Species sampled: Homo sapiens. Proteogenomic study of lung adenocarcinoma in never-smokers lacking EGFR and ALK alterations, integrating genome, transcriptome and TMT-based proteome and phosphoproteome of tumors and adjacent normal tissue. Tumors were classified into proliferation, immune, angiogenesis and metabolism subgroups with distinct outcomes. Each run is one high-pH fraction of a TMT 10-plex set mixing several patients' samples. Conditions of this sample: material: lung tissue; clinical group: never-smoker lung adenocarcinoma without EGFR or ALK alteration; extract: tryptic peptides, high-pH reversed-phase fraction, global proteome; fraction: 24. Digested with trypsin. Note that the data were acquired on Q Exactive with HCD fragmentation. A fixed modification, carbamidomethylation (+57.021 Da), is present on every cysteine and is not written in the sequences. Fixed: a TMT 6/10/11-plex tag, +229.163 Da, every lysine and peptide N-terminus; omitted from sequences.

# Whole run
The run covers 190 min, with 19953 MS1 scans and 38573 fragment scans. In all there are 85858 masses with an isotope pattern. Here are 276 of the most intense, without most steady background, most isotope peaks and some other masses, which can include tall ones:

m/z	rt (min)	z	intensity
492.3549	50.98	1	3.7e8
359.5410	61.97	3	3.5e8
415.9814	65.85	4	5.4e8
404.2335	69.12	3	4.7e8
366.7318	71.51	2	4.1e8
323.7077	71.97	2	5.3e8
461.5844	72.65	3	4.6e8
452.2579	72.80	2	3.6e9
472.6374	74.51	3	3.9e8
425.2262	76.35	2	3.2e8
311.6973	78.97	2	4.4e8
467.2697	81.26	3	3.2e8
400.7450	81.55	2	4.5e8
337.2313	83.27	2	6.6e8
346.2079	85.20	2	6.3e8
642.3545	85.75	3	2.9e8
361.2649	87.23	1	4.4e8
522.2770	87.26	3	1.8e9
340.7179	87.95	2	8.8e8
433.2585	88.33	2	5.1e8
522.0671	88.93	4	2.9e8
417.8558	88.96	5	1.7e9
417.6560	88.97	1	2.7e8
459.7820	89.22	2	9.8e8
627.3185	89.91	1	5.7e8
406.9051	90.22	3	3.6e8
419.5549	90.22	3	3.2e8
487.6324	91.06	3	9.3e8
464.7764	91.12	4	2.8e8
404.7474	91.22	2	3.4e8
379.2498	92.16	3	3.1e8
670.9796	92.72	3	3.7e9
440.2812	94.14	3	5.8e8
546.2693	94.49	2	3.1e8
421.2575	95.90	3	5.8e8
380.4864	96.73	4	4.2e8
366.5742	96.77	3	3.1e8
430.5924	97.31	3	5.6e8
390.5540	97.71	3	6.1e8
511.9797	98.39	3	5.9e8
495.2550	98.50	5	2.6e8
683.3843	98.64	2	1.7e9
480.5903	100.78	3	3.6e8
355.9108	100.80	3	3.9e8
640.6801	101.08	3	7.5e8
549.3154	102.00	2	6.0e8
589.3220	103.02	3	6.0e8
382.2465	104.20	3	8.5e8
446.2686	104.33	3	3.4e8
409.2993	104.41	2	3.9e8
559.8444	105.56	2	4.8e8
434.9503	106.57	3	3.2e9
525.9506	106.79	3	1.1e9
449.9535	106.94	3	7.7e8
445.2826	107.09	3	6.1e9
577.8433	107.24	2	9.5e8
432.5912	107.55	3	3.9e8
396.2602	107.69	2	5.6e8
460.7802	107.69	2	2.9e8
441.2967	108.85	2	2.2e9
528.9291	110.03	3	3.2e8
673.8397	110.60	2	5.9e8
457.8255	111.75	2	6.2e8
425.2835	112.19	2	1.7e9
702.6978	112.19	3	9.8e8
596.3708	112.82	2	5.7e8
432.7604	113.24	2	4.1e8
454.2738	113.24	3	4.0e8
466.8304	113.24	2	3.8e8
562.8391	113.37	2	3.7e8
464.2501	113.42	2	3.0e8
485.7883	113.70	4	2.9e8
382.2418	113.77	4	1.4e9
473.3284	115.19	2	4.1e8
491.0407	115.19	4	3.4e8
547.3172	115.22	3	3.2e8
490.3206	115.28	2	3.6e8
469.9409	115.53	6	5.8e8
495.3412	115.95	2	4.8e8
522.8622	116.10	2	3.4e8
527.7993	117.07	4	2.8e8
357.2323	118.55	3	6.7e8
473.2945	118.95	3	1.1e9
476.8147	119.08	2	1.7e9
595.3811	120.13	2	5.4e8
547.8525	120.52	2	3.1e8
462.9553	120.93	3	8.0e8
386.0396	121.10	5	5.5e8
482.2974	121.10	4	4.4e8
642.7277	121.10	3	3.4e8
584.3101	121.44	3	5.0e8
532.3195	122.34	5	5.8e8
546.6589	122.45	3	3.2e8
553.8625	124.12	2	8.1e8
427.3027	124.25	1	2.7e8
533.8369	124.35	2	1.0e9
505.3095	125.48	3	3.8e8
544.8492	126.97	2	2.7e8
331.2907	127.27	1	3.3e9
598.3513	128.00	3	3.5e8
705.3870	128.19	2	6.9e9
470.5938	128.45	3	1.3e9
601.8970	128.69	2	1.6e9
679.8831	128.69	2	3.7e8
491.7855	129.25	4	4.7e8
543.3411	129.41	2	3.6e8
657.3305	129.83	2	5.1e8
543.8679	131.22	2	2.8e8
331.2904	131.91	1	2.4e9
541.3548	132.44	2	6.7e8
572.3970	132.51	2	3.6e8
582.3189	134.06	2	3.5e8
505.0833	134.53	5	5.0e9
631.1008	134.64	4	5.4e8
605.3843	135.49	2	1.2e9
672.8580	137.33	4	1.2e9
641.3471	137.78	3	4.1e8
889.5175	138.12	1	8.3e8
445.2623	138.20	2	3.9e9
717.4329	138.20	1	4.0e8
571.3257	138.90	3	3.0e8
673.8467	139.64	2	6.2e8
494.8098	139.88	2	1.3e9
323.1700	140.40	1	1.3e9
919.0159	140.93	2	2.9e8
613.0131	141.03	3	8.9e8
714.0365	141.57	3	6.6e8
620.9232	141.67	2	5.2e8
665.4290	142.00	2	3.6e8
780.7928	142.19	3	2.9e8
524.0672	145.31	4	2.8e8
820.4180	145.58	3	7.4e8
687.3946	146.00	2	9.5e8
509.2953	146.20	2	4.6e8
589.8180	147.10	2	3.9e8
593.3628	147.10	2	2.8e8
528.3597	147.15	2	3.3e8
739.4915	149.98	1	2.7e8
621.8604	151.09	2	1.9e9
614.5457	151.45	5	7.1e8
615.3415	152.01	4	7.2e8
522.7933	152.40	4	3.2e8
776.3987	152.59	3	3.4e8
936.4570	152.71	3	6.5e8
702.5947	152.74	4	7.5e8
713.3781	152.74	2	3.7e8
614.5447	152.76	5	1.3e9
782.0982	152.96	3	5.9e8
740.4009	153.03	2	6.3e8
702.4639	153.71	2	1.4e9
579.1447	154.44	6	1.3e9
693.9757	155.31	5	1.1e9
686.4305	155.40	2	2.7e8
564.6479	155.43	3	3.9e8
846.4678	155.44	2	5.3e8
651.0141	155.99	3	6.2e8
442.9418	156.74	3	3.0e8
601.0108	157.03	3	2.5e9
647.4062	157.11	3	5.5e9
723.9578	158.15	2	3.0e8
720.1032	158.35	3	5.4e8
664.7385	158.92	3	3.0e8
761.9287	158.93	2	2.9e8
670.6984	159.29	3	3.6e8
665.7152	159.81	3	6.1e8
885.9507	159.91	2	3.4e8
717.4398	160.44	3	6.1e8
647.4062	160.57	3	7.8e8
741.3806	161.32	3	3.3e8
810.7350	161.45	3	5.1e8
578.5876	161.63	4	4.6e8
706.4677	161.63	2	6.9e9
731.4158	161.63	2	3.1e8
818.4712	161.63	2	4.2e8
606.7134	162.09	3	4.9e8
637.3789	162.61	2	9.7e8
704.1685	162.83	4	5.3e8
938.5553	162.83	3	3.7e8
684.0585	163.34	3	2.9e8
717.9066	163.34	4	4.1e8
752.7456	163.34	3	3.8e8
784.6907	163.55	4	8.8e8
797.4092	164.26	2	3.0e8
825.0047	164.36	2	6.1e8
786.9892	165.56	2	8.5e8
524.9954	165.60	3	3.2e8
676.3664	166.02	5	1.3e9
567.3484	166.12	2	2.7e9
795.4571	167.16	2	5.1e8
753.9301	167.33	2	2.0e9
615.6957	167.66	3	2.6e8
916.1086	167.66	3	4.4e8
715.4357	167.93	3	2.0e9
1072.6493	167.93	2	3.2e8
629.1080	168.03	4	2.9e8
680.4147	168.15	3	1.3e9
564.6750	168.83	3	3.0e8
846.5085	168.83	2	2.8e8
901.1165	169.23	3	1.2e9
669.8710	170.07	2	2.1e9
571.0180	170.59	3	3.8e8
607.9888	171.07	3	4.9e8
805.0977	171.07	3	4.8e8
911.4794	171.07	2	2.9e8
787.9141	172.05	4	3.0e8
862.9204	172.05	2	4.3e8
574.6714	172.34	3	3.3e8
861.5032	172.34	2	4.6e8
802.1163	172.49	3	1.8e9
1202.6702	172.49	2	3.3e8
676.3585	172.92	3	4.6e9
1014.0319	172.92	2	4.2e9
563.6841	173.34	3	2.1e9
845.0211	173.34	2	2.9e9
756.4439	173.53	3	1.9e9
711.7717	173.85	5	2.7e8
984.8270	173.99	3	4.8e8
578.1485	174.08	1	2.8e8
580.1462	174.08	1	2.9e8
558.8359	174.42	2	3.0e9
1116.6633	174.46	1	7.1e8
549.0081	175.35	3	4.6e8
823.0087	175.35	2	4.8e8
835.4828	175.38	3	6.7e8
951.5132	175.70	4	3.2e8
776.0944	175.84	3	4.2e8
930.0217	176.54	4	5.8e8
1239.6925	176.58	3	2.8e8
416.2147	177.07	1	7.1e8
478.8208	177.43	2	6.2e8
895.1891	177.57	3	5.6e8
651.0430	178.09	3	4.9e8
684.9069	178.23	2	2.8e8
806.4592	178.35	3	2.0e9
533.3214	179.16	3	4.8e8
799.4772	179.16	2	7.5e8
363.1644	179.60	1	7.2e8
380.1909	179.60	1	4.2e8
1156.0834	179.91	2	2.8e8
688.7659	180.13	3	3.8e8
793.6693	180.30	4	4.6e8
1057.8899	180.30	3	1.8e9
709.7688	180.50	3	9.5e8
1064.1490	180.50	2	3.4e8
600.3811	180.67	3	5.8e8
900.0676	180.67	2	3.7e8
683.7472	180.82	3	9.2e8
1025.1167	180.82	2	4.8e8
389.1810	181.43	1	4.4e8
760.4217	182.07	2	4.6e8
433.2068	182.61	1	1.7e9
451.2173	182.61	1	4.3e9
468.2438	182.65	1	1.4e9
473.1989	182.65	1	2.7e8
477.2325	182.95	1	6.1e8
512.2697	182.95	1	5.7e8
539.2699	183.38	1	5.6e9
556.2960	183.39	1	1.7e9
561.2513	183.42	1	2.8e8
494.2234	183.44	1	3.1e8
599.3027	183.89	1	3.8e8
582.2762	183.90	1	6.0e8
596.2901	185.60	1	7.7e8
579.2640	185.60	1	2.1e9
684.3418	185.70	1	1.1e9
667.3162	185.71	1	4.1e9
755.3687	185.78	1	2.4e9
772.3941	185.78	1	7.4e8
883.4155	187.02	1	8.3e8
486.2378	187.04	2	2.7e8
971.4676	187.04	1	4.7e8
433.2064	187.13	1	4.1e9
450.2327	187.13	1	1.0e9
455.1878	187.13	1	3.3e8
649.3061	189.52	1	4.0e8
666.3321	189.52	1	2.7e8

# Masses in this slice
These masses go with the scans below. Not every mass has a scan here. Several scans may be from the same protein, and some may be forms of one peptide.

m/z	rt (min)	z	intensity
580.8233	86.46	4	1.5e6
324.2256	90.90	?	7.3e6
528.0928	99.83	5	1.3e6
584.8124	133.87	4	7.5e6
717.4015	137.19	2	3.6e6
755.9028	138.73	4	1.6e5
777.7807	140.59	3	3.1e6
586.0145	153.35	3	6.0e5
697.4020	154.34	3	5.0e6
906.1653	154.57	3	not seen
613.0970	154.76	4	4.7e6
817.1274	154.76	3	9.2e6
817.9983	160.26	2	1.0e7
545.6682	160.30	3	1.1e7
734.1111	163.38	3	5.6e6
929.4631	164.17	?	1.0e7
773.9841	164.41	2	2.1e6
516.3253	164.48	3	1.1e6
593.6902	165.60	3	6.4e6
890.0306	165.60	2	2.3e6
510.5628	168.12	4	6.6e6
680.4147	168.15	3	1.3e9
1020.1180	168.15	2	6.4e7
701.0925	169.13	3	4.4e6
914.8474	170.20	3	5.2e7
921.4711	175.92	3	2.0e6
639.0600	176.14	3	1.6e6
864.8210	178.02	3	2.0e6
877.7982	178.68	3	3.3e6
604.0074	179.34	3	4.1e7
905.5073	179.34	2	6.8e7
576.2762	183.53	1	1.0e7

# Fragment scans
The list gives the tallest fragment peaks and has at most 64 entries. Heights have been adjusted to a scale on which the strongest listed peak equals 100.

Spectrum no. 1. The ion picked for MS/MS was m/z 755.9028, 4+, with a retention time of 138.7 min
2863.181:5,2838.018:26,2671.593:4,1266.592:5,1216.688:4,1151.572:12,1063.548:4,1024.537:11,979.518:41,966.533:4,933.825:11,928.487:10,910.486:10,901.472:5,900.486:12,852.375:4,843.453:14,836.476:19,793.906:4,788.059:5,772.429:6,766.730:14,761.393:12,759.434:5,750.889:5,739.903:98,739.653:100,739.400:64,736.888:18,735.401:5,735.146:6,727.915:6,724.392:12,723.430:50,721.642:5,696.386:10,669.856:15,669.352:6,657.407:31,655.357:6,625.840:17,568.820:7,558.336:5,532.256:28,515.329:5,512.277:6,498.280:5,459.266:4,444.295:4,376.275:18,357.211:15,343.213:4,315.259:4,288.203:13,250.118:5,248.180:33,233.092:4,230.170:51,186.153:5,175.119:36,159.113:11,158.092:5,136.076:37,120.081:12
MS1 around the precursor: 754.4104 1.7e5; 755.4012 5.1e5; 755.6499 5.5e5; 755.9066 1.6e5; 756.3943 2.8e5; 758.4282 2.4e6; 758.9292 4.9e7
Assigned peaks: 175.119 y1; 459.266 y4; 558.336 y5; 657.407 y6; 772.429 y7; 900.486 y8; 357.211 b4++; 512.277 b6++; 568.820 b7++; 625.840 b8++; 669.352 b9++; 750.889 b10++; 788.059 b15+++; 158.092 y1-NH3; 696.386 b4-NH3; 843.453 b5-NH3; 739.400 precursor-CH4SO++++; 120.081 F immonium; 136.076 Y immonium; 230.170 intact tag; 669.856 b9++ M+1; 739.653 precursor-CH4SO++++ M+1; 739.903 precursor-CH4SO++++ M+2
Top candidate: TRPEFYLNSYM[+15.9949]NKQDVVNAVR as its M+2 isotope
Confidence: strong

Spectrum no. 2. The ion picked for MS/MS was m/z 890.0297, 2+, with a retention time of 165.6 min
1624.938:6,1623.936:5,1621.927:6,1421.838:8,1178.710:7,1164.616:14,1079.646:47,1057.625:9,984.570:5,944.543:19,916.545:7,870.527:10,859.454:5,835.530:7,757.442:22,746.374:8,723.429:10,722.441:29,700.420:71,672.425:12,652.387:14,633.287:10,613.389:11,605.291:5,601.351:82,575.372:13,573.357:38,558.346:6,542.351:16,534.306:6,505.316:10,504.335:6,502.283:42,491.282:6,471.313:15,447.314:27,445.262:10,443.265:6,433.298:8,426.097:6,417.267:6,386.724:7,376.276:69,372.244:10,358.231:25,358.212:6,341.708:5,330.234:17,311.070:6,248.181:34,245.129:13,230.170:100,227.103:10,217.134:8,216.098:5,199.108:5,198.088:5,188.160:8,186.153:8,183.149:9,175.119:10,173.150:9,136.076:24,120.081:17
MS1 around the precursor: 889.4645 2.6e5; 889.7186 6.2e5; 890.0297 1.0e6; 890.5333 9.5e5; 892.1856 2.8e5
Assigned peaks: 376.276 y1; 447.314 y2; 575.372 y3; 722.441 y4; 835.530 y5; 1079.646 y7; 1178.710 y8; 1421.838 y11; 358.231 b1; 445.262 b2; 502.283 b3; 601.351 b4; 700.420 b5; 944.543 b7; 1057.625 b8; 558.346 y3-NH3; 330.234 a1; 417.267 a2; 573.357 a4; 672.425 a5; 916.545 a7; 217.134 internal PF-CO; 245.129 internal PF; 358.212 internal PFI; 443.265 internal VVPF; 120.081 F immonium; 230.170 intact tag
Top candidate: QSGVVPFIFQAK
Confidence: very strong

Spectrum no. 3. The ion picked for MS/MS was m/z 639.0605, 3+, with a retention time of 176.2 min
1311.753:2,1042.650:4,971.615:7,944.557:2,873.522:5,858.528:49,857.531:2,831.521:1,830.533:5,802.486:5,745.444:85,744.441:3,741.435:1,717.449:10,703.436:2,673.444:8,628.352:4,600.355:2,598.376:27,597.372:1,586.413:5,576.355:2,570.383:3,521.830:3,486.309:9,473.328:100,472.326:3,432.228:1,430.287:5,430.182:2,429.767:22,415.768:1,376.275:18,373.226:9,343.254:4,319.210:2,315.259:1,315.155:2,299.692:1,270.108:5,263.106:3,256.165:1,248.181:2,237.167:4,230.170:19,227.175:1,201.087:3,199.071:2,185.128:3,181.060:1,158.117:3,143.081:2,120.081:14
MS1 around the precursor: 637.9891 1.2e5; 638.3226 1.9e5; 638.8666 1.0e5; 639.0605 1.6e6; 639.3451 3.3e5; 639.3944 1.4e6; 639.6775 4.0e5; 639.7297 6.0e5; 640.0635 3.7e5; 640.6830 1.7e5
Assigned peaks: 376.275 y1; 473.328 y2; 237.167 y2++; 586.413 y3; 673.444 y4; 802.486 y5; 873.522 y6; 944.557 y7; 343.254 b1; 430.287 b2; 598.376 b4; 745.444 b5; 858.528 b6; 971.615 b7; 1042.650 b8; 1311.753 b11-H2O; 315.259 a1; 570.383 a4; 717.449 a5; 830.533 a6; 143.081 internal AA; 185.128 internal LA; 201.087 internal AE; 227.175 internal IL; 256.165 internal LAA; 120.081 F immonium; 230.170 intact tag
Top candidate: LSPAFILAAESLPK
Confidence: very strong

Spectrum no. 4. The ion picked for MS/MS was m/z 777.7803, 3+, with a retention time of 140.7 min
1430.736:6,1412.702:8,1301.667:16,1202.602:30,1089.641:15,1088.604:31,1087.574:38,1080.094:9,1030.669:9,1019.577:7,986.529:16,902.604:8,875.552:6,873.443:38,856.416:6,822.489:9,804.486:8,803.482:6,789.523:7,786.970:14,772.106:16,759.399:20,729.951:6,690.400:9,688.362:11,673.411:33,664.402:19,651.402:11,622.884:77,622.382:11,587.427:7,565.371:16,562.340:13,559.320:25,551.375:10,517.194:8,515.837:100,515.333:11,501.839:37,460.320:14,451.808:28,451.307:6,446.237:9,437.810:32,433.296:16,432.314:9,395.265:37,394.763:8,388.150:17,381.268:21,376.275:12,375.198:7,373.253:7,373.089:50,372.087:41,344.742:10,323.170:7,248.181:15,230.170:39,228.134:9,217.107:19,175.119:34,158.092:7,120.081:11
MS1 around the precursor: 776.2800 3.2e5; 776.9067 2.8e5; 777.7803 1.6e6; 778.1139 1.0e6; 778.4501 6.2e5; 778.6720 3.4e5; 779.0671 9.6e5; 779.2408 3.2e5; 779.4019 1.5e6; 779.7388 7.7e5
Assigned peaks: 175.119 y1; 375.198 y3; 446.237 y4; 559.320 y5; 688.362 y6; 759.399 y7; 873.443 y8; 986.529 y9; 1087.574 y10; 1202.602 y11; 1301.667 y12; 587.427 b1; 344.742 b2++; 789.523 b3; 395.265 b3++; 902.604 b4; 451.808 b4++; 1030.669 b5; 515.837 b5++; 565.371 b6++; 622.884 b7++; 673.411 b8++; 729.951 b9++; 786.970 b10++; 822.489 b11++; 158.092 y1-NH3; 856.416 y8-NH3; 1412.702 y13-NH3; 664.402 b8-H2O++; 772.106 precursor-NH3+++; 228.134 internal QV; 230.170 intact tag
Top candidate: KTTLQVDTLNAELAAER
Confidence: very strong

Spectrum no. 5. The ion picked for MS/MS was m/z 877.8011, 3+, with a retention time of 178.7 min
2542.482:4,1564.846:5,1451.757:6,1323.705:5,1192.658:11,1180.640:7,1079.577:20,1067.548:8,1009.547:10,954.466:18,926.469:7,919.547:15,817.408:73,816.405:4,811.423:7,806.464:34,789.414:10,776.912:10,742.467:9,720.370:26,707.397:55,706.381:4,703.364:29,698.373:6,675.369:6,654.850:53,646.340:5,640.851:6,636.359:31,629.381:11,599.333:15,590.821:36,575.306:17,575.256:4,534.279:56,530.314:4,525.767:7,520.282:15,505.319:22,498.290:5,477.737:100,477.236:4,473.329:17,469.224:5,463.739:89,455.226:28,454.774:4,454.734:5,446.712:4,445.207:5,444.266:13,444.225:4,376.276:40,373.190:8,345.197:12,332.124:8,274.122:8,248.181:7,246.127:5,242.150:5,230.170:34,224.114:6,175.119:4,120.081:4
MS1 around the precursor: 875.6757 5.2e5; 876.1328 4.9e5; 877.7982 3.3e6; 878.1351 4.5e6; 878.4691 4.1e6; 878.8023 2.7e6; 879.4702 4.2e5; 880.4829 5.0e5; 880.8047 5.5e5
Assigned peaks: 376.276 y1; 505.319 y2; 636.359 y3; 707.397 y4; 806.464 y5; 919.547 y6; 1079.577 y7; 1192.658 y8; 1323.705 y9; 1451.757 y10; 1564.846 y11; 345.197 b1; 444.266 b2; 575.306 b3; 703.364 b4; 817.408 b5; 954.466 b6; 477.737 b6++; 1067.548 b7; 534.279 b7++; 1180.640 b8; 590.821 b8++; 654.850 b9++; 720.370 b10++; 776.912 b11++; 469.224 b6-NH3++; 525.767 b7-NH3++; 646.340 b9-NH3++; 675.369 a4; 789.414 a5; 926.469 a6; 242.150 internal LQ; 246.127 internal LC-CO; 274.122 internal LC; 373.190 internal LQM; 444.225 internal CLVA; 230.170 intact tag
Top candidate: DVMQNHLLQMLCLVAMEK
Confidence: very strong

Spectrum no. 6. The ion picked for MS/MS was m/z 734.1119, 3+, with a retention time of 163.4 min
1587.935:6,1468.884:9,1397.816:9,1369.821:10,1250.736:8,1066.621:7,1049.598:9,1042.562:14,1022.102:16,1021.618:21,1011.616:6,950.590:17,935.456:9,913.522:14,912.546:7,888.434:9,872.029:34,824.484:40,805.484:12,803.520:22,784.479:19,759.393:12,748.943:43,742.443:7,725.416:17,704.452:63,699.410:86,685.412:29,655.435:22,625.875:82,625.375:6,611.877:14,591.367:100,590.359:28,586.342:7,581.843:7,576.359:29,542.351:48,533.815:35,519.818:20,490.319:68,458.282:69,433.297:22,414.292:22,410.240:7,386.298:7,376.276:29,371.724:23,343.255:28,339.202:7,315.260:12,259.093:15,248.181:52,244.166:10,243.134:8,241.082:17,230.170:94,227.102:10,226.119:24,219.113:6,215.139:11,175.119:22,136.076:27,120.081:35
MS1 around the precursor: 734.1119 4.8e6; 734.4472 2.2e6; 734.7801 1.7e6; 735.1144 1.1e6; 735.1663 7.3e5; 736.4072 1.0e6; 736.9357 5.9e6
Assigned peaks: 376.276 y1; 433.297 y2; 490.319 y3; 591.367 y4; 704.452 y5; 803.520 y6; 950.590 y7; 1021.618 y8; 872.029 y14++; 343.255 b1; 458.282 b2; 586.342 b3; 742.443 b4; 371.724 b4++; 1066.621 b7; 533.815 b7++; 590.359 b8++; 1250.736 b9; 625.875 b9++; 1397.816 b10; 699.410 b10++; 748.943 b11++; 805.484 b12++; 725.416 b4-NH3; 824.484 b5-NH3; 1049.598 b7-NH3; 581.843 b8-NH3++; 315.260 a1; 1369.821 a10; 215.139 internal IT; 219.113 internal AF; 226.119 internal PQ; 339.202 internal PQI; 410.240 internal PQIA; 120.081 F immonium; 230.170 intact tag
Top candidate: LDQRVPQIAFVITGGK
Confidence: very strong

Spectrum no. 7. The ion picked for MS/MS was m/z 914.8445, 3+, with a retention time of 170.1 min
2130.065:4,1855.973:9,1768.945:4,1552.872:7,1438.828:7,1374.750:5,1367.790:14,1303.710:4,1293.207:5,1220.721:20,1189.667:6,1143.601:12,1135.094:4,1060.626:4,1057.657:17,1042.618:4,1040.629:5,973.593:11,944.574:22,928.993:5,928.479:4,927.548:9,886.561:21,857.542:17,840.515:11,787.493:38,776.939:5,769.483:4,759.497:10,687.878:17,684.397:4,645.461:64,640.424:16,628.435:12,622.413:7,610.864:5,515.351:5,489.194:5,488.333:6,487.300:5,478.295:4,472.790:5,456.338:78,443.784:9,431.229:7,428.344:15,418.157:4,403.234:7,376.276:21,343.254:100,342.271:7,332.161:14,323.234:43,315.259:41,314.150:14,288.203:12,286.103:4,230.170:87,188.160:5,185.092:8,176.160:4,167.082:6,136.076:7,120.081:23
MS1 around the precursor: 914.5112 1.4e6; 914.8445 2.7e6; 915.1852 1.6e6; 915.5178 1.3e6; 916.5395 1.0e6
Assigned peaks: 376.276 y1; 645.461 y3; 323.234 y3++; 857.542 y5; 944.574 y6; 472.790 y6++; 1057.657 y7; 1220.721 y8; 610.864 y8++; 1367.790 y9; 684.397 y9++; 1438.828 y10; 1552.872 y11; 776.939 y11++; 1768.945 y13; 1855.973 y14; 1143.601 y18++; 343.254 b1; 456.338 b2; 640.424 b4; 787.493 b5; 886.561 b6; 973.593 b7; 1060.626 b8; 1189.667 b9; 1303.710 b10; 1374.750 b11; 515.351 y2-NH3; 628.435 y3-NH3; 840.515 y5-NH3; 927.548 y6-NH3; 1040.629 y7-NH3; 1135.094 y18-NH3++; 622.413 b4-H2O; 769.483 b5-H2O; 1042.618 b8-H2O; 315.259 a1; 428.344 a2; 759.497 a5; 167.082 internal PS-H2O; 185.092 internal PS; 314.150 internal PSF-H2O; 332.161 internal PSF; 418.157 internal SSEN; 431.229 internal PSFV; 120.081 F immonium; 136.076 Y immonium; 230.170 intact tag
Top candidate: LLPSFVSSENAFYLSPDIRK as its M+1 isotope
Confidence: very strong

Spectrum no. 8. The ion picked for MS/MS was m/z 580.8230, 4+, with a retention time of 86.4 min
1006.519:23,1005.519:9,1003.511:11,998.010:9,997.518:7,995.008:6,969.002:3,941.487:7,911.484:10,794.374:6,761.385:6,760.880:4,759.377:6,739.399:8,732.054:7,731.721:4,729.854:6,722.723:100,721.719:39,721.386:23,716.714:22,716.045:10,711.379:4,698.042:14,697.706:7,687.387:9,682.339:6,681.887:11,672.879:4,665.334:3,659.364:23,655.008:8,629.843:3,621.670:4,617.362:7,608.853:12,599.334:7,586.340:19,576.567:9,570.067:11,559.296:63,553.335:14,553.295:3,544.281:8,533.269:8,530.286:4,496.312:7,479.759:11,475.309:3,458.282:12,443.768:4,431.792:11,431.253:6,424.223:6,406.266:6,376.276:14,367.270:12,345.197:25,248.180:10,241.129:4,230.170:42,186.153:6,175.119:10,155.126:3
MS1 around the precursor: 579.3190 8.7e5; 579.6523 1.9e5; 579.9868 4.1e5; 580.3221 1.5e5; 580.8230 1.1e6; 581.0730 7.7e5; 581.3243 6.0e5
Assigned peaks: 376.276 y1; 367.270 y2++; 431.792 y3++; 496.312 y4++; 553.335 y5++; 617.362 y6++; 681.887 y7++; 739.399 y8++; 621.670 y11+++; 659.364 y12+++; 345.197 b1; 458.282 b2; 586.340 b3; 687.387 b4; 479.759 b6++; 544.281 b7++; 665.334 b9++; 729.854 b10++; 794.374 b11++; 608.853 y6-NH3++; 672.879 y7-H2O++; 941.487 b6-NH3; 576.567 precursor-NH3++++; 230.170 intact tag
Top candidate: DLQTRDEQNEEKK
Confidence: very strong

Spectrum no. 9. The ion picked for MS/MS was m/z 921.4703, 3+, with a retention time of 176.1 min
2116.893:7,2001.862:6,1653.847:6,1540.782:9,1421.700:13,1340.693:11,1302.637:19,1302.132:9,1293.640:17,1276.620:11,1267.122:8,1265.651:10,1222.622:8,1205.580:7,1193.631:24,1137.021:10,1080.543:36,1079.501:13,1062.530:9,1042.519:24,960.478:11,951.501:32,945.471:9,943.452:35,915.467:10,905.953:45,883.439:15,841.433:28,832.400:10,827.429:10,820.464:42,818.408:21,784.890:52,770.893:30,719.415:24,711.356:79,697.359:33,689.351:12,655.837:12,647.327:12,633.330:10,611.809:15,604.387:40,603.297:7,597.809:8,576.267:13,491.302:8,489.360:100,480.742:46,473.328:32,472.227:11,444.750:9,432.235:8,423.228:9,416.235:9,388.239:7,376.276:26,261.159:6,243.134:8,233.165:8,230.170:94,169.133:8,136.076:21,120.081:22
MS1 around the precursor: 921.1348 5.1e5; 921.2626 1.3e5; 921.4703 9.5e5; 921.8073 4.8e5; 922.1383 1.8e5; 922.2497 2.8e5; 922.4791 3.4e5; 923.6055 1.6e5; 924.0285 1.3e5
Assigned peaks: 489.360 y2; 604.387 y3; 719.415 y4; 820.464 y5; 951.501 y6; 1080.543 y7; 1193.631 y8; 1340.693 y9; 416.235 b2; 576.267 b3; 689.351 b4; 423.228 b5++; 960.478 b6; 480.742 b6++; 611.809 b8++; 1293.640 b9; 647.327 b9++; 1421.700 b10; 711.356 b10++; 784.890 b11++; 841.433 b12++; 905.953 b13++; 1079.501 b16++; 1137.021 b17++; 1062.530 y7-H2O; 943.452 b6-NH3; 472.227 b6-NH3++; 1042.519 b7-NH3; 1205.580 b8-NH3; 603.297 b8-NH3++; 1276.620 b9-NH3; 388.239 a2; 1265.651 a9; 915.467 precursor-NH3+++; 233.165 internal FL-CO; 243.134 internal LE; 261.159 internal FL; 120.081 F immonium; 136.076 Y immonium; 230.170 intact tag
Top candidate: GECIRDVYAQFLEMTDDKL as its M+1 isotope
Confidence: very strong

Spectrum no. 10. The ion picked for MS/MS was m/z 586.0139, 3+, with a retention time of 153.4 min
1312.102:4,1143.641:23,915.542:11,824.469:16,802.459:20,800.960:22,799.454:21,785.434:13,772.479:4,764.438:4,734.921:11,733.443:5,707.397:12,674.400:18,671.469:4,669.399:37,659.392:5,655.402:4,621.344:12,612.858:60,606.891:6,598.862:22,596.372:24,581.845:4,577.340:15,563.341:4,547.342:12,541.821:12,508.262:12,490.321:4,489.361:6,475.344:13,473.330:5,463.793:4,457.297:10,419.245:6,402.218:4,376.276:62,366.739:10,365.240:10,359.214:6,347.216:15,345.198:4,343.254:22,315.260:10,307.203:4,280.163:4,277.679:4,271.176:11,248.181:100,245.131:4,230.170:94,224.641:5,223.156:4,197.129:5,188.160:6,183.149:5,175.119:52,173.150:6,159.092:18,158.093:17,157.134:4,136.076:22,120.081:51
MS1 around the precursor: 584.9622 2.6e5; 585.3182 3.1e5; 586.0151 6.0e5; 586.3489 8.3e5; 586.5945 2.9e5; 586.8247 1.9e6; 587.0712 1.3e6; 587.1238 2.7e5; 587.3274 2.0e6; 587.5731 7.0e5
Assigned peaks: 175.119 y1; 419.245 y3; 674.400 y6; 802.459 y7; 915.542 y8; 1143.641 y10; 707.397 y12++; 343.254 b1; 457.297 b2; 307.203 b3++; 541.821 b7++; 577.340 b8++; 612.858 b9++; 669.399 b10++; 734.921 b11++; 158.093 y1-NH3; 271.176 y2-NH3; 402.218 y3-NH3; 785.434 y7-NH3; 596.372 b3-NH3; 347.216 b4-NH3++; 824.469 b5-NH3; 315.260 a1; 245.131 internal ML; 230.170 intact tag
Top candidate: INRPMLQAALMLR
Confidence: very strong

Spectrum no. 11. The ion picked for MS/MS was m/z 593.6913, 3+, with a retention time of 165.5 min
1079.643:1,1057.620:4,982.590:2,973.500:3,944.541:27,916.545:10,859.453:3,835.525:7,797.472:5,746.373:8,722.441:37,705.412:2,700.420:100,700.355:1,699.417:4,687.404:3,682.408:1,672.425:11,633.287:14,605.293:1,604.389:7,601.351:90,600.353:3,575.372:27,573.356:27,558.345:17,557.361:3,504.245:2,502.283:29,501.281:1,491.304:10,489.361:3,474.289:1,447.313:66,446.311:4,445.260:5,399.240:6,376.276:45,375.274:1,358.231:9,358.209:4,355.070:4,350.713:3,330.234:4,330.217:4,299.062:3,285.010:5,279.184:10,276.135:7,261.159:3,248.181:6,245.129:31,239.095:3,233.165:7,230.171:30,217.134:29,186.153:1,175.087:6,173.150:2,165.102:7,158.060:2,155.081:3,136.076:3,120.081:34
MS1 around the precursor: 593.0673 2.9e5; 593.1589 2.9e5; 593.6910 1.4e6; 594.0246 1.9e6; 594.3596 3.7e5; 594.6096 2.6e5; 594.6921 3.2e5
Same neutral mass as scan 2, at another charge and at about the same time. Shared peaks include that scan's b7, b8, y1, y2, y3, y4, y5 and y7.
Assigned peaks: 376.276 y1; 447.313 y2; 575.372 y3; 722.441 y4; 835.525 y5; 982.590 y6; 1079.643 y7; 358.231 b1; 445.260 b2; 502.283 b3; 601.351 b4; 700.420 b5; 797.472 b6; 944.541 b7; 1057.620 b8; 557.361 y3-H2O; 558.345 y3-NH3; 705.412 y4-NH3; 682.408 b5-H2O; 330.234 a1; 474.289 a3; 573.356 a4; 672.425 a5; 916.545 a7; 217.134 internal PF-CO; 233.165 internal FI-CO; 245.129 internal PF; 261.159 internal FI; 276.135 internal FQ; 120.081 F immonium; 230.171 intact tag
Top candidate: QSGVVPFIFQAK
Confidence: very strong

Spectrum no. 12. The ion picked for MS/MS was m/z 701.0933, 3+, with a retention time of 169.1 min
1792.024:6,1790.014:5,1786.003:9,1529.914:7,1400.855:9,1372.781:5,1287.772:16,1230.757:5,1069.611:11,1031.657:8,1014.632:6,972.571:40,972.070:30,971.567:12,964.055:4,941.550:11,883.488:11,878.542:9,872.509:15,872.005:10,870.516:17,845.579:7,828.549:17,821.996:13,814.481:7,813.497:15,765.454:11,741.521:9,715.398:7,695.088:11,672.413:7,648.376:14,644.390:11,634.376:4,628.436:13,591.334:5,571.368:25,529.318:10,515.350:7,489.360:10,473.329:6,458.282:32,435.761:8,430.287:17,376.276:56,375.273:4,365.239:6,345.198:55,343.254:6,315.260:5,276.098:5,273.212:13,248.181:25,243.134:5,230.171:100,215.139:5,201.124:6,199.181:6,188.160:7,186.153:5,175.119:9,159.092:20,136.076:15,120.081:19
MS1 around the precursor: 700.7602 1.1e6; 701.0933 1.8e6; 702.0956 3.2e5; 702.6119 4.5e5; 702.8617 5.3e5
Assigned peaks: 376.276 y1; 845.579 y5; 1031.657 y6; 1230.757 y8; 1287.772 y9; 644.390 y9++; 1400.855 y10; 1529.914 y11; 765.454 y11++; 821.996 y12++; 878.542 y13++; 345.198 b1; 458.282 b2; 571.368 b3; 813.497 b5; 870.516 b6; 941.550 b7; 1069.611 b8; 515.350 y2-NH3; 628.436 y3-NH3; 741.521 y4-NH3; 828.549 y5-NH3; 1014.632 y6-NH3; 430.287 a2; 695.088 precursor-NH3+++; 201.124 internal SI; 215.139 internal LE-CO; 243.134 internal LE; 159.092 W immonium; 230.171 intact tag
Top candidate: DILEIGAQWSILRK as its M+1 isotope
Confidence: very strong

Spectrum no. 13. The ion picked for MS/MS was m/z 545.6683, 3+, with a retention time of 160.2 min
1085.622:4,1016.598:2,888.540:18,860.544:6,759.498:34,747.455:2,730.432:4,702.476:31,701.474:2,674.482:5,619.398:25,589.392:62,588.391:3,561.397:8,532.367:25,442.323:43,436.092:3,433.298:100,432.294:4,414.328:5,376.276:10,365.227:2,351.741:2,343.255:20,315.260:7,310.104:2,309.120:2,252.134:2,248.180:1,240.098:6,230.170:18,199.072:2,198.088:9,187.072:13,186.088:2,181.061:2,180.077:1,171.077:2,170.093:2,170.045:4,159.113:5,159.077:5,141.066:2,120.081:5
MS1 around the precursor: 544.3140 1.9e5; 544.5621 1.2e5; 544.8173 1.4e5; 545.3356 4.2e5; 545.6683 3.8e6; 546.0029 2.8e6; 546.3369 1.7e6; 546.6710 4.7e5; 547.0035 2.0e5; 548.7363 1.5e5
Assigned peaks: 376.276 y1; 433.298 y2; 532.367 y3; 619.398 y4; 747.455 y5; 343.255 b1; 442.323 b2; 589.392 b3; 702.476 b4; 759.498 b5; 888.540 b6; 1016.598 b7; 730.432 y5-NH3; 365.227 y5-H2O++; 1085.622 b8-H2O; 315.260 a1; 414.328 a2; 561.397 a3; 674.482 a4; 860.544 a6; 159.077 internal GE-CO; 187.072 internal GE; 120.081 F immonium; 230.170 intact tag
Top candidate: LVFLGEQSVGK
Confidence: very strong

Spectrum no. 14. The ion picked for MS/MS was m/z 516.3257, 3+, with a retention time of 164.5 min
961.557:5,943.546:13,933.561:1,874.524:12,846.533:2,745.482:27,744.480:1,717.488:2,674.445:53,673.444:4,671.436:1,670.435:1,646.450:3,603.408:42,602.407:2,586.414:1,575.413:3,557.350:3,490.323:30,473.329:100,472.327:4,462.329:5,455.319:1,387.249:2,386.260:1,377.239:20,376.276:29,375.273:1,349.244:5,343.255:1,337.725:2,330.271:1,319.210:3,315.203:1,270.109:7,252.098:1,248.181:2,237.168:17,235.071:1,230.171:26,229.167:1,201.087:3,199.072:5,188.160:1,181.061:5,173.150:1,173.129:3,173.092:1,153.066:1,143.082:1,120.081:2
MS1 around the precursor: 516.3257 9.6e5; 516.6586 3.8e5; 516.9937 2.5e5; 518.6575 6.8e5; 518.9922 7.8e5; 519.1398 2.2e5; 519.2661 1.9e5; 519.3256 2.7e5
Against scan 3, the neutral mass is about 368.20 Da lighter. Shared peaks include scan 3's y1, y2, y2++, y3 and y4. Shifted by that mass: scan 3's b5 to 377.239 (b1 here), b6 to 490.323 (b2 here), b7 to 603.408 (b3 here), b8 to 674.445 (b4 here).
Assigned peaks: 376.276 y1; 473.329 y2; 237.168 y2++; 586.414 y3; 673.444 y4; 377.239 b1; 490.323 b2; 603.408 b3; 674.445 b4; 745.482 b5; 874.524 b6; 961.557 b7; 455.319 y2-H2O; 943.546 b7-H2O; 349.244 a1; 462.329 a2; 575.413 a3; 646.450 a4; 717.488 a5; 846.533 a6; 933.561 a7; 143.082 internal AA; 173.092 internal AE-CO; 201.087 internal AE; 120.081 F immonium; 230.171 intact tag
Top candidate: FILAAESLPK
Confidence: very strong

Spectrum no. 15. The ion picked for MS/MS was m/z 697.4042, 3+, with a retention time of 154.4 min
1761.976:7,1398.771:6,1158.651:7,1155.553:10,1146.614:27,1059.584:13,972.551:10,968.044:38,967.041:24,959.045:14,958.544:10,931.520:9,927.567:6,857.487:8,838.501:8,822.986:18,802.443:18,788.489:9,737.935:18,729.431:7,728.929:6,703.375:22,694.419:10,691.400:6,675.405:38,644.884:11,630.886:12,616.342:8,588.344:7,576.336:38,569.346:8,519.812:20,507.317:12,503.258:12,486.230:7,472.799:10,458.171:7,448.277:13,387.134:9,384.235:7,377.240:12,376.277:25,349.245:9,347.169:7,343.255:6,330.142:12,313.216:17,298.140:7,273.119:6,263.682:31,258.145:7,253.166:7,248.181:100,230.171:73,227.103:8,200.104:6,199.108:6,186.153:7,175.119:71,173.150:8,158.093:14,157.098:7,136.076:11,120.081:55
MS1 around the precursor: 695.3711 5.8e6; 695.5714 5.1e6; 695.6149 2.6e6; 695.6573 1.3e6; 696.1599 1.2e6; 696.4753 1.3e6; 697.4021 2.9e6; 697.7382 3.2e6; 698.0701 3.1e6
Assigned peaks: 175.119 y1; 347.169 y3; 503.258 y5; 616.342 y6; 703.375 y7; 802.443 y8; 972.551 y10; 1059.584 y11; 1146.614 y12; 857.487 y17++; 377.240 b1; 448.277 b2; 576.336 b3; 675.405 b4; 788.489 b5; 472.799 b6++; 588.344 b9++; 644.884 b10++; 694.419 b11++; 737.935 b12++; 822.986 b14++; 958.544 b17++; 158.093 y1-NH3; 273.119 y2-NH3; 330.142 y3-NH3; 486.230 y5-NH3; 1398.771 y14-NH3; 927.567 b6-NH3; 1158.651 b9-NH3; 728.929 b12-H2O++; 349.245 a1; 691.400 precursor-H2O+++; 157.098 internal GV; 200.104 internal AQ; 258.145 internal SGI; 120.081 F immonium; 230.171 intact tag; 729.431 b12-H2O++ M+1; 959.045 b17++ M+1
Top candidate: FAQVIRSSGIVSLGVGDR
Confidence: very strong

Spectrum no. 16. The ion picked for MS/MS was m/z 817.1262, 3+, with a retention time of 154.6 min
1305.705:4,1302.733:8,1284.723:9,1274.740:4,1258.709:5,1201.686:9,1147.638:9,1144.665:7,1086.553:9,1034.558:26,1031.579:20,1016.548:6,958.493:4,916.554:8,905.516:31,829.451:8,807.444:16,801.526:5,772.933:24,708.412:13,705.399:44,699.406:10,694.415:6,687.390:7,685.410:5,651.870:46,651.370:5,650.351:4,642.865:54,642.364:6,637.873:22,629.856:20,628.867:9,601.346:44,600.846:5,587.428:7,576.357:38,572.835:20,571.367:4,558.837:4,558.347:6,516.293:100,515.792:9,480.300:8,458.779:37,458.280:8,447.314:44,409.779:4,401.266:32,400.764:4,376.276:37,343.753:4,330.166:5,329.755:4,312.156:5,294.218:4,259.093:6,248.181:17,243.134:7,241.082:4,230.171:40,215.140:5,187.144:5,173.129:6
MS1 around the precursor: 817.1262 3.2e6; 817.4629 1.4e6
Assigned peaks: 376.276 y1; 447.314 y2; 576.357 y3; 705.399 y4; 905.516 y6; 1034.558 y7; 1147.638 y8; 1305.705 y10; 587.428 b1; 294.218 b1++; 343.753 b2++; 801.526 b3; 401.266 b3++; 916.554 b4; 458.779 b4++; 1031.579 b5; 516.293 b5++; 1144.665 b6; 572.835 b6++; 1201.686 b7; 601.346 b7++; 1302.733 b8; 651.870 b8++; 708.412 b9++; 772.933 b10++; 558.347 y3-H2O; 687.390 y4-H2O; 1016.548 y7-H2O; 1284.723 b8-H2O; 642.865 b8-H2O++; 699.406 b9-H2O++; 807.444 b11-H2O++; 1274.740 a8; 187.144 internal TI-CO; 215.140 internal TI; 241.082 internal EE-H2O; 243.134 internal IE; 259.093 internal EE; 312.156 internal IES-H2O; 330.166 internal IES; 230.171 intact tag
Top candidate: KVDDDLGTIESLEEAK
Confidence: very strong

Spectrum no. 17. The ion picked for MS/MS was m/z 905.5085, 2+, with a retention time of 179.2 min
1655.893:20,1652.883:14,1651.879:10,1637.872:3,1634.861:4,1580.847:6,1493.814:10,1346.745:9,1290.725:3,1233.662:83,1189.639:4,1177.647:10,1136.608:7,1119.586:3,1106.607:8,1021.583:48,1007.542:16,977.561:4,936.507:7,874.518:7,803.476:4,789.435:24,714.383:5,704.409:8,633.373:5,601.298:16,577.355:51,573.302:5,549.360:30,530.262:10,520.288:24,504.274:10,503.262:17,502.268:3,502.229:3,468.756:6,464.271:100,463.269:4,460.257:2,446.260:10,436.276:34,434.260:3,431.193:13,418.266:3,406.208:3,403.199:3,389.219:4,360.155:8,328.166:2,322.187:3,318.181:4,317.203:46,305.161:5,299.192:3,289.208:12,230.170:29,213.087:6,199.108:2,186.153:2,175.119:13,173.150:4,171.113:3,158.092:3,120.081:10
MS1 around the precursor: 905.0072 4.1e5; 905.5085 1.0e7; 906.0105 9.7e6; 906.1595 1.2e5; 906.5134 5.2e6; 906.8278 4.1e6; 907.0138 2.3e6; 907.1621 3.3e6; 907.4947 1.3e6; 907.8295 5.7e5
Assigned peaks: 175.119 y1; 322.187 y2; 520.288 y4; 633.373 y5; 704.409 y6; 803.476 y7; 874.518 y8; 1021.583 y9; 1136.608 y10; 1233.662 y11; 1346.745 y12; 1493.814 y13; 317.203 b1; 464.271 b2; 577.355 b3; 789.435 b5; 936.507 b6; 1007.542 b7; 1106.607 b8; 1177.647 b9; 1290.725 b10; 158.092 y1-NH3; 305.161 y2-NH3; 406.208 y3-NH3; 503.262 y4-NH3; 1119.586 y10-NH3; 446.260 b2-H2O; 289.208 a1; 436.276 a2; 549.360 a3; 171.113 internal AV; 199.108 internal PT; 213.087 internal PD; 318.181 internal FAV; 360.155 internal PDF; 389.219 internal FAVA; 431.193 internal PDFA; 530.262 internal PDFAV; 601.298 internal PDFAVA; 120.081 F immonium; 230.170 intact tag
Top candidate: SFIPDFAVAIPTFR
Confidence: very strong

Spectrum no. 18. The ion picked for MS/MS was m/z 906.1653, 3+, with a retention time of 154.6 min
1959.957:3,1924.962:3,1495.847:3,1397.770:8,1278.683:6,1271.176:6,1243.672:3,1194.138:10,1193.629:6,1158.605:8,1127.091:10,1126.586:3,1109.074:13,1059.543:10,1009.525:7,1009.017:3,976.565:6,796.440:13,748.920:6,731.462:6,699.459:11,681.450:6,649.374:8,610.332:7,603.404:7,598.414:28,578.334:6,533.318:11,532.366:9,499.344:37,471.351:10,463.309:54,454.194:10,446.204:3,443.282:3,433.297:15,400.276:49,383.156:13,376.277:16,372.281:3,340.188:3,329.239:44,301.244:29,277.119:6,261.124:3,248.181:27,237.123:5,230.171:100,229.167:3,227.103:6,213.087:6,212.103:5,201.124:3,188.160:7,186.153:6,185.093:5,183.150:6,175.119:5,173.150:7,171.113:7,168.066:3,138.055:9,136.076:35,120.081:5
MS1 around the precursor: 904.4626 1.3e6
Assigned peaks: 376.277 y1; 463.309 y2; 578.334 y3; 649.374 y4; 796.440 y5; 533.318 y7++; 1495.847 y11; 1193.629 y19++; 329.239 b1; 400.276 b2; 499.344 b3; 598.414 b4; 699.459 b5; 976.565 b7; 1126.586 b18++; 1278.683 y9-NH3; 681.450 b5-H2O; 301.244 a1; 372.281 a2; 471.351 a3; 171.113 internal AV; 201.124 internal VT; 120.081 F immonium; 136.076 Y immonium; 230.171 intact tag; 1127.091 b18++ M+1; 1194.138 y19++ M+1
Top candidate: VAVVTYNNEVTTEIRFADSK as its M+2 isotope
Confidence: strong

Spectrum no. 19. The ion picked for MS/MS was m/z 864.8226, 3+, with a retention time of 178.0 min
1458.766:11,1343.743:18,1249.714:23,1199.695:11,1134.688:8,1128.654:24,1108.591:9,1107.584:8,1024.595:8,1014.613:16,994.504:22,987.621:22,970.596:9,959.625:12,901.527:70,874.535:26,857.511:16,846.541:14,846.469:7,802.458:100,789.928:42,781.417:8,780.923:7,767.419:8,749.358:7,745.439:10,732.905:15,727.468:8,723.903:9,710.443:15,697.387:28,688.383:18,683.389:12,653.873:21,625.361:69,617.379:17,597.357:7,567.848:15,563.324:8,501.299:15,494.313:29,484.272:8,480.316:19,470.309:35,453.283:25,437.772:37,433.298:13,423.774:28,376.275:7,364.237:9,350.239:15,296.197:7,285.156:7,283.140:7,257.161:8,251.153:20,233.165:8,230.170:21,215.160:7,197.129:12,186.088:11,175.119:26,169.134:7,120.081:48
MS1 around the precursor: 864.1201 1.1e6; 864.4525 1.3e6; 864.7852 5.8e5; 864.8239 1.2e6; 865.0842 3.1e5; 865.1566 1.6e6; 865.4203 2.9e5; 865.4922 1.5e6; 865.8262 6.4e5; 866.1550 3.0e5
Assigned peaks: 175.119 y1; 470.309 y4; 617.379 y5; 745.439 y6; 802.458 y7; 901.527 y8; 1014.613 y9; 1128.654 y10; 1199.695 y11; 1343.743 y13; 1458.766 y14; 501.299 b2; 251.153 b2++; 727.468 b4; 364.237 b4++; 874.535 b5; 437.772 b5++; 987.621 b6; 494.313 b6++; 1134.688 b7; 567.848 b7++; 1249.714 b8; 625.361 b8++; 653.873 b9++; 697.387 b10++; 732.905 b11++; 789.928 b12++; 846.469 b13++; 257.161 y2-NH3; 453.283 y4-NH3; 484.272 b2-NH3; 597.357 b3-NH3; 710.443 b4-NH3; 857.511 b5-NH3; 970.596 b6-NH3; 688.383 b10-H2O++; 723.903 b11-H2O++; 780.923 b12-H2O++; 781.417 b12-NH3++; 846.541 a5; 959.625 a6; 169.134 internal PV-CO; 186.088 internal AN; 197.129 internal PV; 285.156 internal VGQ; 296.197 internal PVV; 120.081 F immonium; 230.170 intact tag
Top candidate: RDILFLFDGSANLVGQFPVVR
Confidence: very strong

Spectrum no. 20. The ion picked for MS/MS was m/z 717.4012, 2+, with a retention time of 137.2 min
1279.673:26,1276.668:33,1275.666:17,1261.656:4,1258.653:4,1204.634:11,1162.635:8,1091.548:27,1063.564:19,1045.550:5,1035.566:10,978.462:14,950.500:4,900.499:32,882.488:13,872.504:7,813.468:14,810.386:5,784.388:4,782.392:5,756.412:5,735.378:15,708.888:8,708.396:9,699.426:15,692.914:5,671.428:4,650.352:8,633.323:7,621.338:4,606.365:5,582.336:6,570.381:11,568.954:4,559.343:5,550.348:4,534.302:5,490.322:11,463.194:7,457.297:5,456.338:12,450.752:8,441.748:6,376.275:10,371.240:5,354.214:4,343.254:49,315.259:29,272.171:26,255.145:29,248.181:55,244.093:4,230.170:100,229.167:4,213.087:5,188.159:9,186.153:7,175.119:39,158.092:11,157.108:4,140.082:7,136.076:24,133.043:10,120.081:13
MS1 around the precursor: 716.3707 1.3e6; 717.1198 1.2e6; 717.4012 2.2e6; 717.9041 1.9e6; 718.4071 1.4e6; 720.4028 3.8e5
Assigned peaks: 175.119 y1; 272.171 y2; 371.240 y3; 534.302 y4; 621.338 y5; 735.378 y6; 978.462 y8; 1091.548 y9; 343.254 b1; 456.338 b2; 570.381 b3; 699.426 b4; 813.468 b5; 900.499 b6; 1063.564 b7; 1162.635 b8; 157.108 y1-H2O; 158.092 y1-NH3; 255.145 y2-NH3; 354.214 y3-NH3; 882.488 b6-H2O; 1045.550 b7-H2O; 315.259 a1; 671.428 a4; 872.504 a6; 1035.566 a7; 708.396 precursor-H2O++; 708.888 precursor-NH3++; 244.093 internal NE; 136.076 Y immonium; 230.170 intact tag
Top candidate: LLNENSYVPR
Confidence: very strong

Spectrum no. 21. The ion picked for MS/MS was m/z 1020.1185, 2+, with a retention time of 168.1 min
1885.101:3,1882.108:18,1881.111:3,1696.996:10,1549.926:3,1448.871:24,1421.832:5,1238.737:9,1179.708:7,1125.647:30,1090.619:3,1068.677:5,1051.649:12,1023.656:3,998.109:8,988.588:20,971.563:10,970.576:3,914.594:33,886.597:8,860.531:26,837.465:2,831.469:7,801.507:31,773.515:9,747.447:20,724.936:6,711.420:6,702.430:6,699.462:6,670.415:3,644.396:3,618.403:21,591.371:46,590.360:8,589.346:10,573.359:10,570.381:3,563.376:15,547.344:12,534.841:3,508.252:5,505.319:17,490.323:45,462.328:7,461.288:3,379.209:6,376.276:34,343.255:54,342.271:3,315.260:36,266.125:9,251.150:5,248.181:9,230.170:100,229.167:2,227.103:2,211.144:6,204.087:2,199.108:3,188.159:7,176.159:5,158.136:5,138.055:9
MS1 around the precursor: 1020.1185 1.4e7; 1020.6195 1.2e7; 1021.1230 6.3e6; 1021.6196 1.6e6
Assigned peaks: 376.276 y1; 505.319 y2; 618.403 y3; 747.447 y4; 860.531 y5; 988.588 y6; 1125.647 y7; 1238.737 y8; 1448.871 y10; 724.936 y10++; 1549.926 y11; 1696.996 y12; 343.255 b1; 490.323 b2; 591.371 b3; 801.507 b5; 914.594 b6; 1051.649 b7; 1179.708 b8; 590.360 b8++; 1421.832 b10; 711.420 b10++; 970.576 y6-H2O; 971.563 y6-NH3; 573.359 b3-H2O; 670.415 b4-H2O; 315.260 a1; 462.328 a2; 563.376 a3; 773.515 a5; 886.597 a6; 1023.656 a7; 199.108 internal TP; 211.144 internal PL; 251.150 internal LH; 266.125 internal HQ; 379.209 internal LHQ; 461.288 internal PLLH; 508.252 internal HQIE; 589.346 internal PLLHQ; 702.430 internal PLLHQI; 230.170 intact tag
Top candidate: IFTPLLHQIELEK
Confidence: very strong

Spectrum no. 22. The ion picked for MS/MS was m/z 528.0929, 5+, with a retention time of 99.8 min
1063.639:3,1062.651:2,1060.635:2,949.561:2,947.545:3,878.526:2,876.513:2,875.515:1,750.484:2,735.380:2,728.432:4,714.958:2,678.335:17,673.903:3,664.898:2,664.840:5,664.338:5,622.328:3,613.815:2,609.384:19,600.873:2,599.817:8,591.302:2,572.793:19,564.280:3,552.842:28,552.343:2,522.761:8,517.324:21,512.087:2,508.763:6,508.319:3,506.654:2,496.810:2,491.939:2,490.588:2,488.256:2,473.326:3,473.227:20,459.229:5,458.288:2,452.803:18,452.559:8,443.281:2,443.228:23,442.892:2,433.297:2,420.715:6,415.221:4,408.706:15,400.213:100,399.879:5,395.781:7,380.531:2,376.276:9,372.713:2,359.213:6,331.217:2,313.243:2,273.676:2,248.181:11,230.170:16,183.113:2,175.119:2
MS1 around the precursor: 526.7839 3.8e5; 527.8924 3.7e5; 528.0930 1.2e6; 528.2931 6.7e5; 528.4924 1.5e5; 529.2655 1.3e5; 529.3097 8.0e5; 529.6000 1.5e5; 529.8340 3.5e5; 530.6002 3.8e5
Assigned peaks: 376.276 y1; 395.781 y3++; 452.803 y4++; 517.324 y5++; 552.842 y6++; 609.384 y7++; 673.903 y8++; 359.213 b1; 488.256 b2; 408.706 b5++; 473.227 b6++; 522.761 b7++; 508.319 y5-H2O++; 600.873 y7-NH3++; 664.898 y8-H2O++; 331.217 a1; 230.170 intact tag
Top candidate: EERGDEVM[+15.9949]VELAENGKK
Confidence: strong

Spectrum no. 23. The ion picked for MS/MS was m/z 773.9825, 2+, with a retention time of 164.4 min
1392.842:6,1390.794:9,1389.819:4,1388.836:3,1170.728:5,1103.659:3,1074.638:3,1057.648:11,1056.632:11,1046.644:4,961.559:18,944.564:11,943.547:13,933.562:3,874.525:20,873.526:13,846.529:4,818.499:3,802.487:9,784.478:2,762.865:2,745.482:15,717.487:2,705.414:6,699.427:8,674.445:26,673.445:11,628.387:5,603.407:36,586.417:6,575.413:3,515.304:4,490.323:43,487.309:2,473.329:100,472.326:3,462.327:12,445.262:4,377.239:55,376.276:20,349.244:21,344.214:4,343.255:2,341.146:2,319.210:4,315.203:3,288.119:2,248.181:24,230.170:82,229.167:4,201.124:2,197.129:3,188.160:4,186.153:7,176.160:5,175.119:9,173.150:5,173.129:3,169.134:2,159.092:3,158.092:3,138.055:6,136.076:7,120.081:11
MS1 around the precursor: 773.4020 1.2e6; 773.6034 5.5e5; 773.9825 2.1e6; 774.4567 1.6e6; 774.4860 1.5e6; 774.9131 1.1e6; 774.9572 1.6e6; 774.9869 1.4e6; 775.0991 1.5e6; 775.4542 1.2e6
The same neutral mass as scan 14, in a different charge state and at about the same time. The peaks in common include that scan's b4, b5, b6, b7, y1, y2, y3 and y4.
Assigned peaks: 376.276 y1; 473.329 y2; 586.417 y3; 673.445 y4; 802.487 y5; 873.526 y6; 944.564 y7; 1057.648 y8; 1170.728 y9; 377.239 b1; 490.323 b2; 603.407 b3; 674.445 b4; 745.482 b5; 874.525 b6; 961.559 b7; 1074.638 b8; 784.478 y5-H2O; 943.547 b7-H2O; 1056.632 b8-H2O; 349.244 a1; 462.327 a2; 575.413 a3; 717.487 a5; 846.529 a6; 933.562 a7; 1046.644 a8; 173.129 internal SL-CO; 201.124 internal SL; 288.119 internal AES; 120.081 F immonium; 230.170 intact tag
Top candidate: FILAAESLPK
Confidence: very strong

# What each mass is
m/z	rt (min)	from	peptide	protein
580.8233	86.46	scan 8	DLQTRDEQNEEKK	MYH10
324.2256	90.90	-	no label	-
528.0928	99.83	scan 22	EERGDEVM[+15.9949]VELAENGKK	MYH10
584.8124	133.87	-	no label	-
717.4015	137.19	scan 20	LLNENSYVPR	TFRC
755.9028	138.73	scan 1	TRPEFYLNSYM[+15.9949]NKQDVVNAVR as its M+2 isotope	COL6A3
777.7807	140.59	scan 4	KTTLQVDTLNAELAAER	MYH10
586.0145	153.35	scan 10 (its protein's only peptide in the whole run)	INRPMLQAALMLR	EPHX2 (rests on one peptide)
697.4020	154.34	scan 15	FAQVIRSSGIVSLGVGDR	COL6A3
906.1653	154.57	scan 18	VAVVTYNNEVTTEIRFADSK as its M+2 isotope	COL6A3
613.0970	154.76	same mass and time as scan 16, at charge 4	KVDDDLGTIESLEEAK	MYH10
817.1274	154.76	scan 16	KVDDDLGTIESLEEAK	MYH10
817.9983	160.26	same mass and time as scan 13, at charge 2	LVFLGEQSVGK	RAB6A (or a close relative)
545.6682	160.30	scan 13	LVFLGEQSVGK	RAB6A (or a close relative)
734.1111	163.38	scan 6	LDQRVPQIAFVITGGK	COL6A3
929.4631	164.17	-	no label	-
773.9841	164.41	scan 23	FILAAESLPK	COL6A3
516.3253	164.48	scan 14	FILAAESLPK	COL6A3
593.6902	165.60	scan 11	QSGVVPFIFQAK	COL6A3
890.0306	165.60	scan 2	QSGVVPFIFQAK	COL6A3
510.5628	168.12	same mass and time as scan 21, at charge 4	IFTPLLHQIELEK	G6PD
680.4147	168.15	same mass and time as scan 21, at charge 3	IFTPLLHQIELEK	G6PD
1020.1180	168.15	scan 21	IFTPLLHQIELEK	G6PD
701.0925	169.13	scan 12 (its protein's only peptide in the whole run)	DILEIGAQWSILRK as its M+1 isotope	PSMD8 (rests on one peptide)
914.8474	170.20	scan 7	LLPSFVSSENAFYLSPDIRK as its M+1 isotope	COL6A3
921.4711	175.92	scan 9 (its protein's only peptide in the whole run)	GECIRDVYAQFLEMTDDKL as its M+1 isotope	WDR45B (rests on one peptide)
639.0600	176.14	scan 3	LSPAFILAAESLPK	COL6A3
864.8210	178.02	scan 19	RDILFLFDGSANLVGQFPVVR	COL6A3
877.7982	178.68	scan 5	DVMQNHLLQMLCLVAMEK	G6PD
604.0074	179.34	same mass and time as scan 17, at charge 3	SFIPDFAVAIPTFR	COL6A3
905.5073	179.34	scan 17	SFIPDFAVAIPTFR	COL6A3
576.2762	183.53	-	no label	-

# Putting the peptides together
- Scans 1, 2, 3, 6, 7, 11, 14, 15, 17, 18, 19 and 23: 10 peptides of Collagen alpha-3(VI) chain (COL6A3, P12111). These scans cover residues 836-856, 965-976, 988-1001, 1076-1096, 1179-1192, 1559-1576, 1739-1754, 2445-2464 and 2815-2834 of its 3177 residues.
- Scans 4, 8, 16 and 22: 4 peptides of Myosin-10 (MYH10, P35580). These scans cover residues 52-68, 1379-1394, 1579-1591 and 1761-1777 of its 1976 residues.
- Scans 5 and 21: 2 peptides of Glucose-6-phosphate 1-dehydrogenase (G6PD, P11413). These scans cover residues 258-275 and 464-476 of its 515 residues.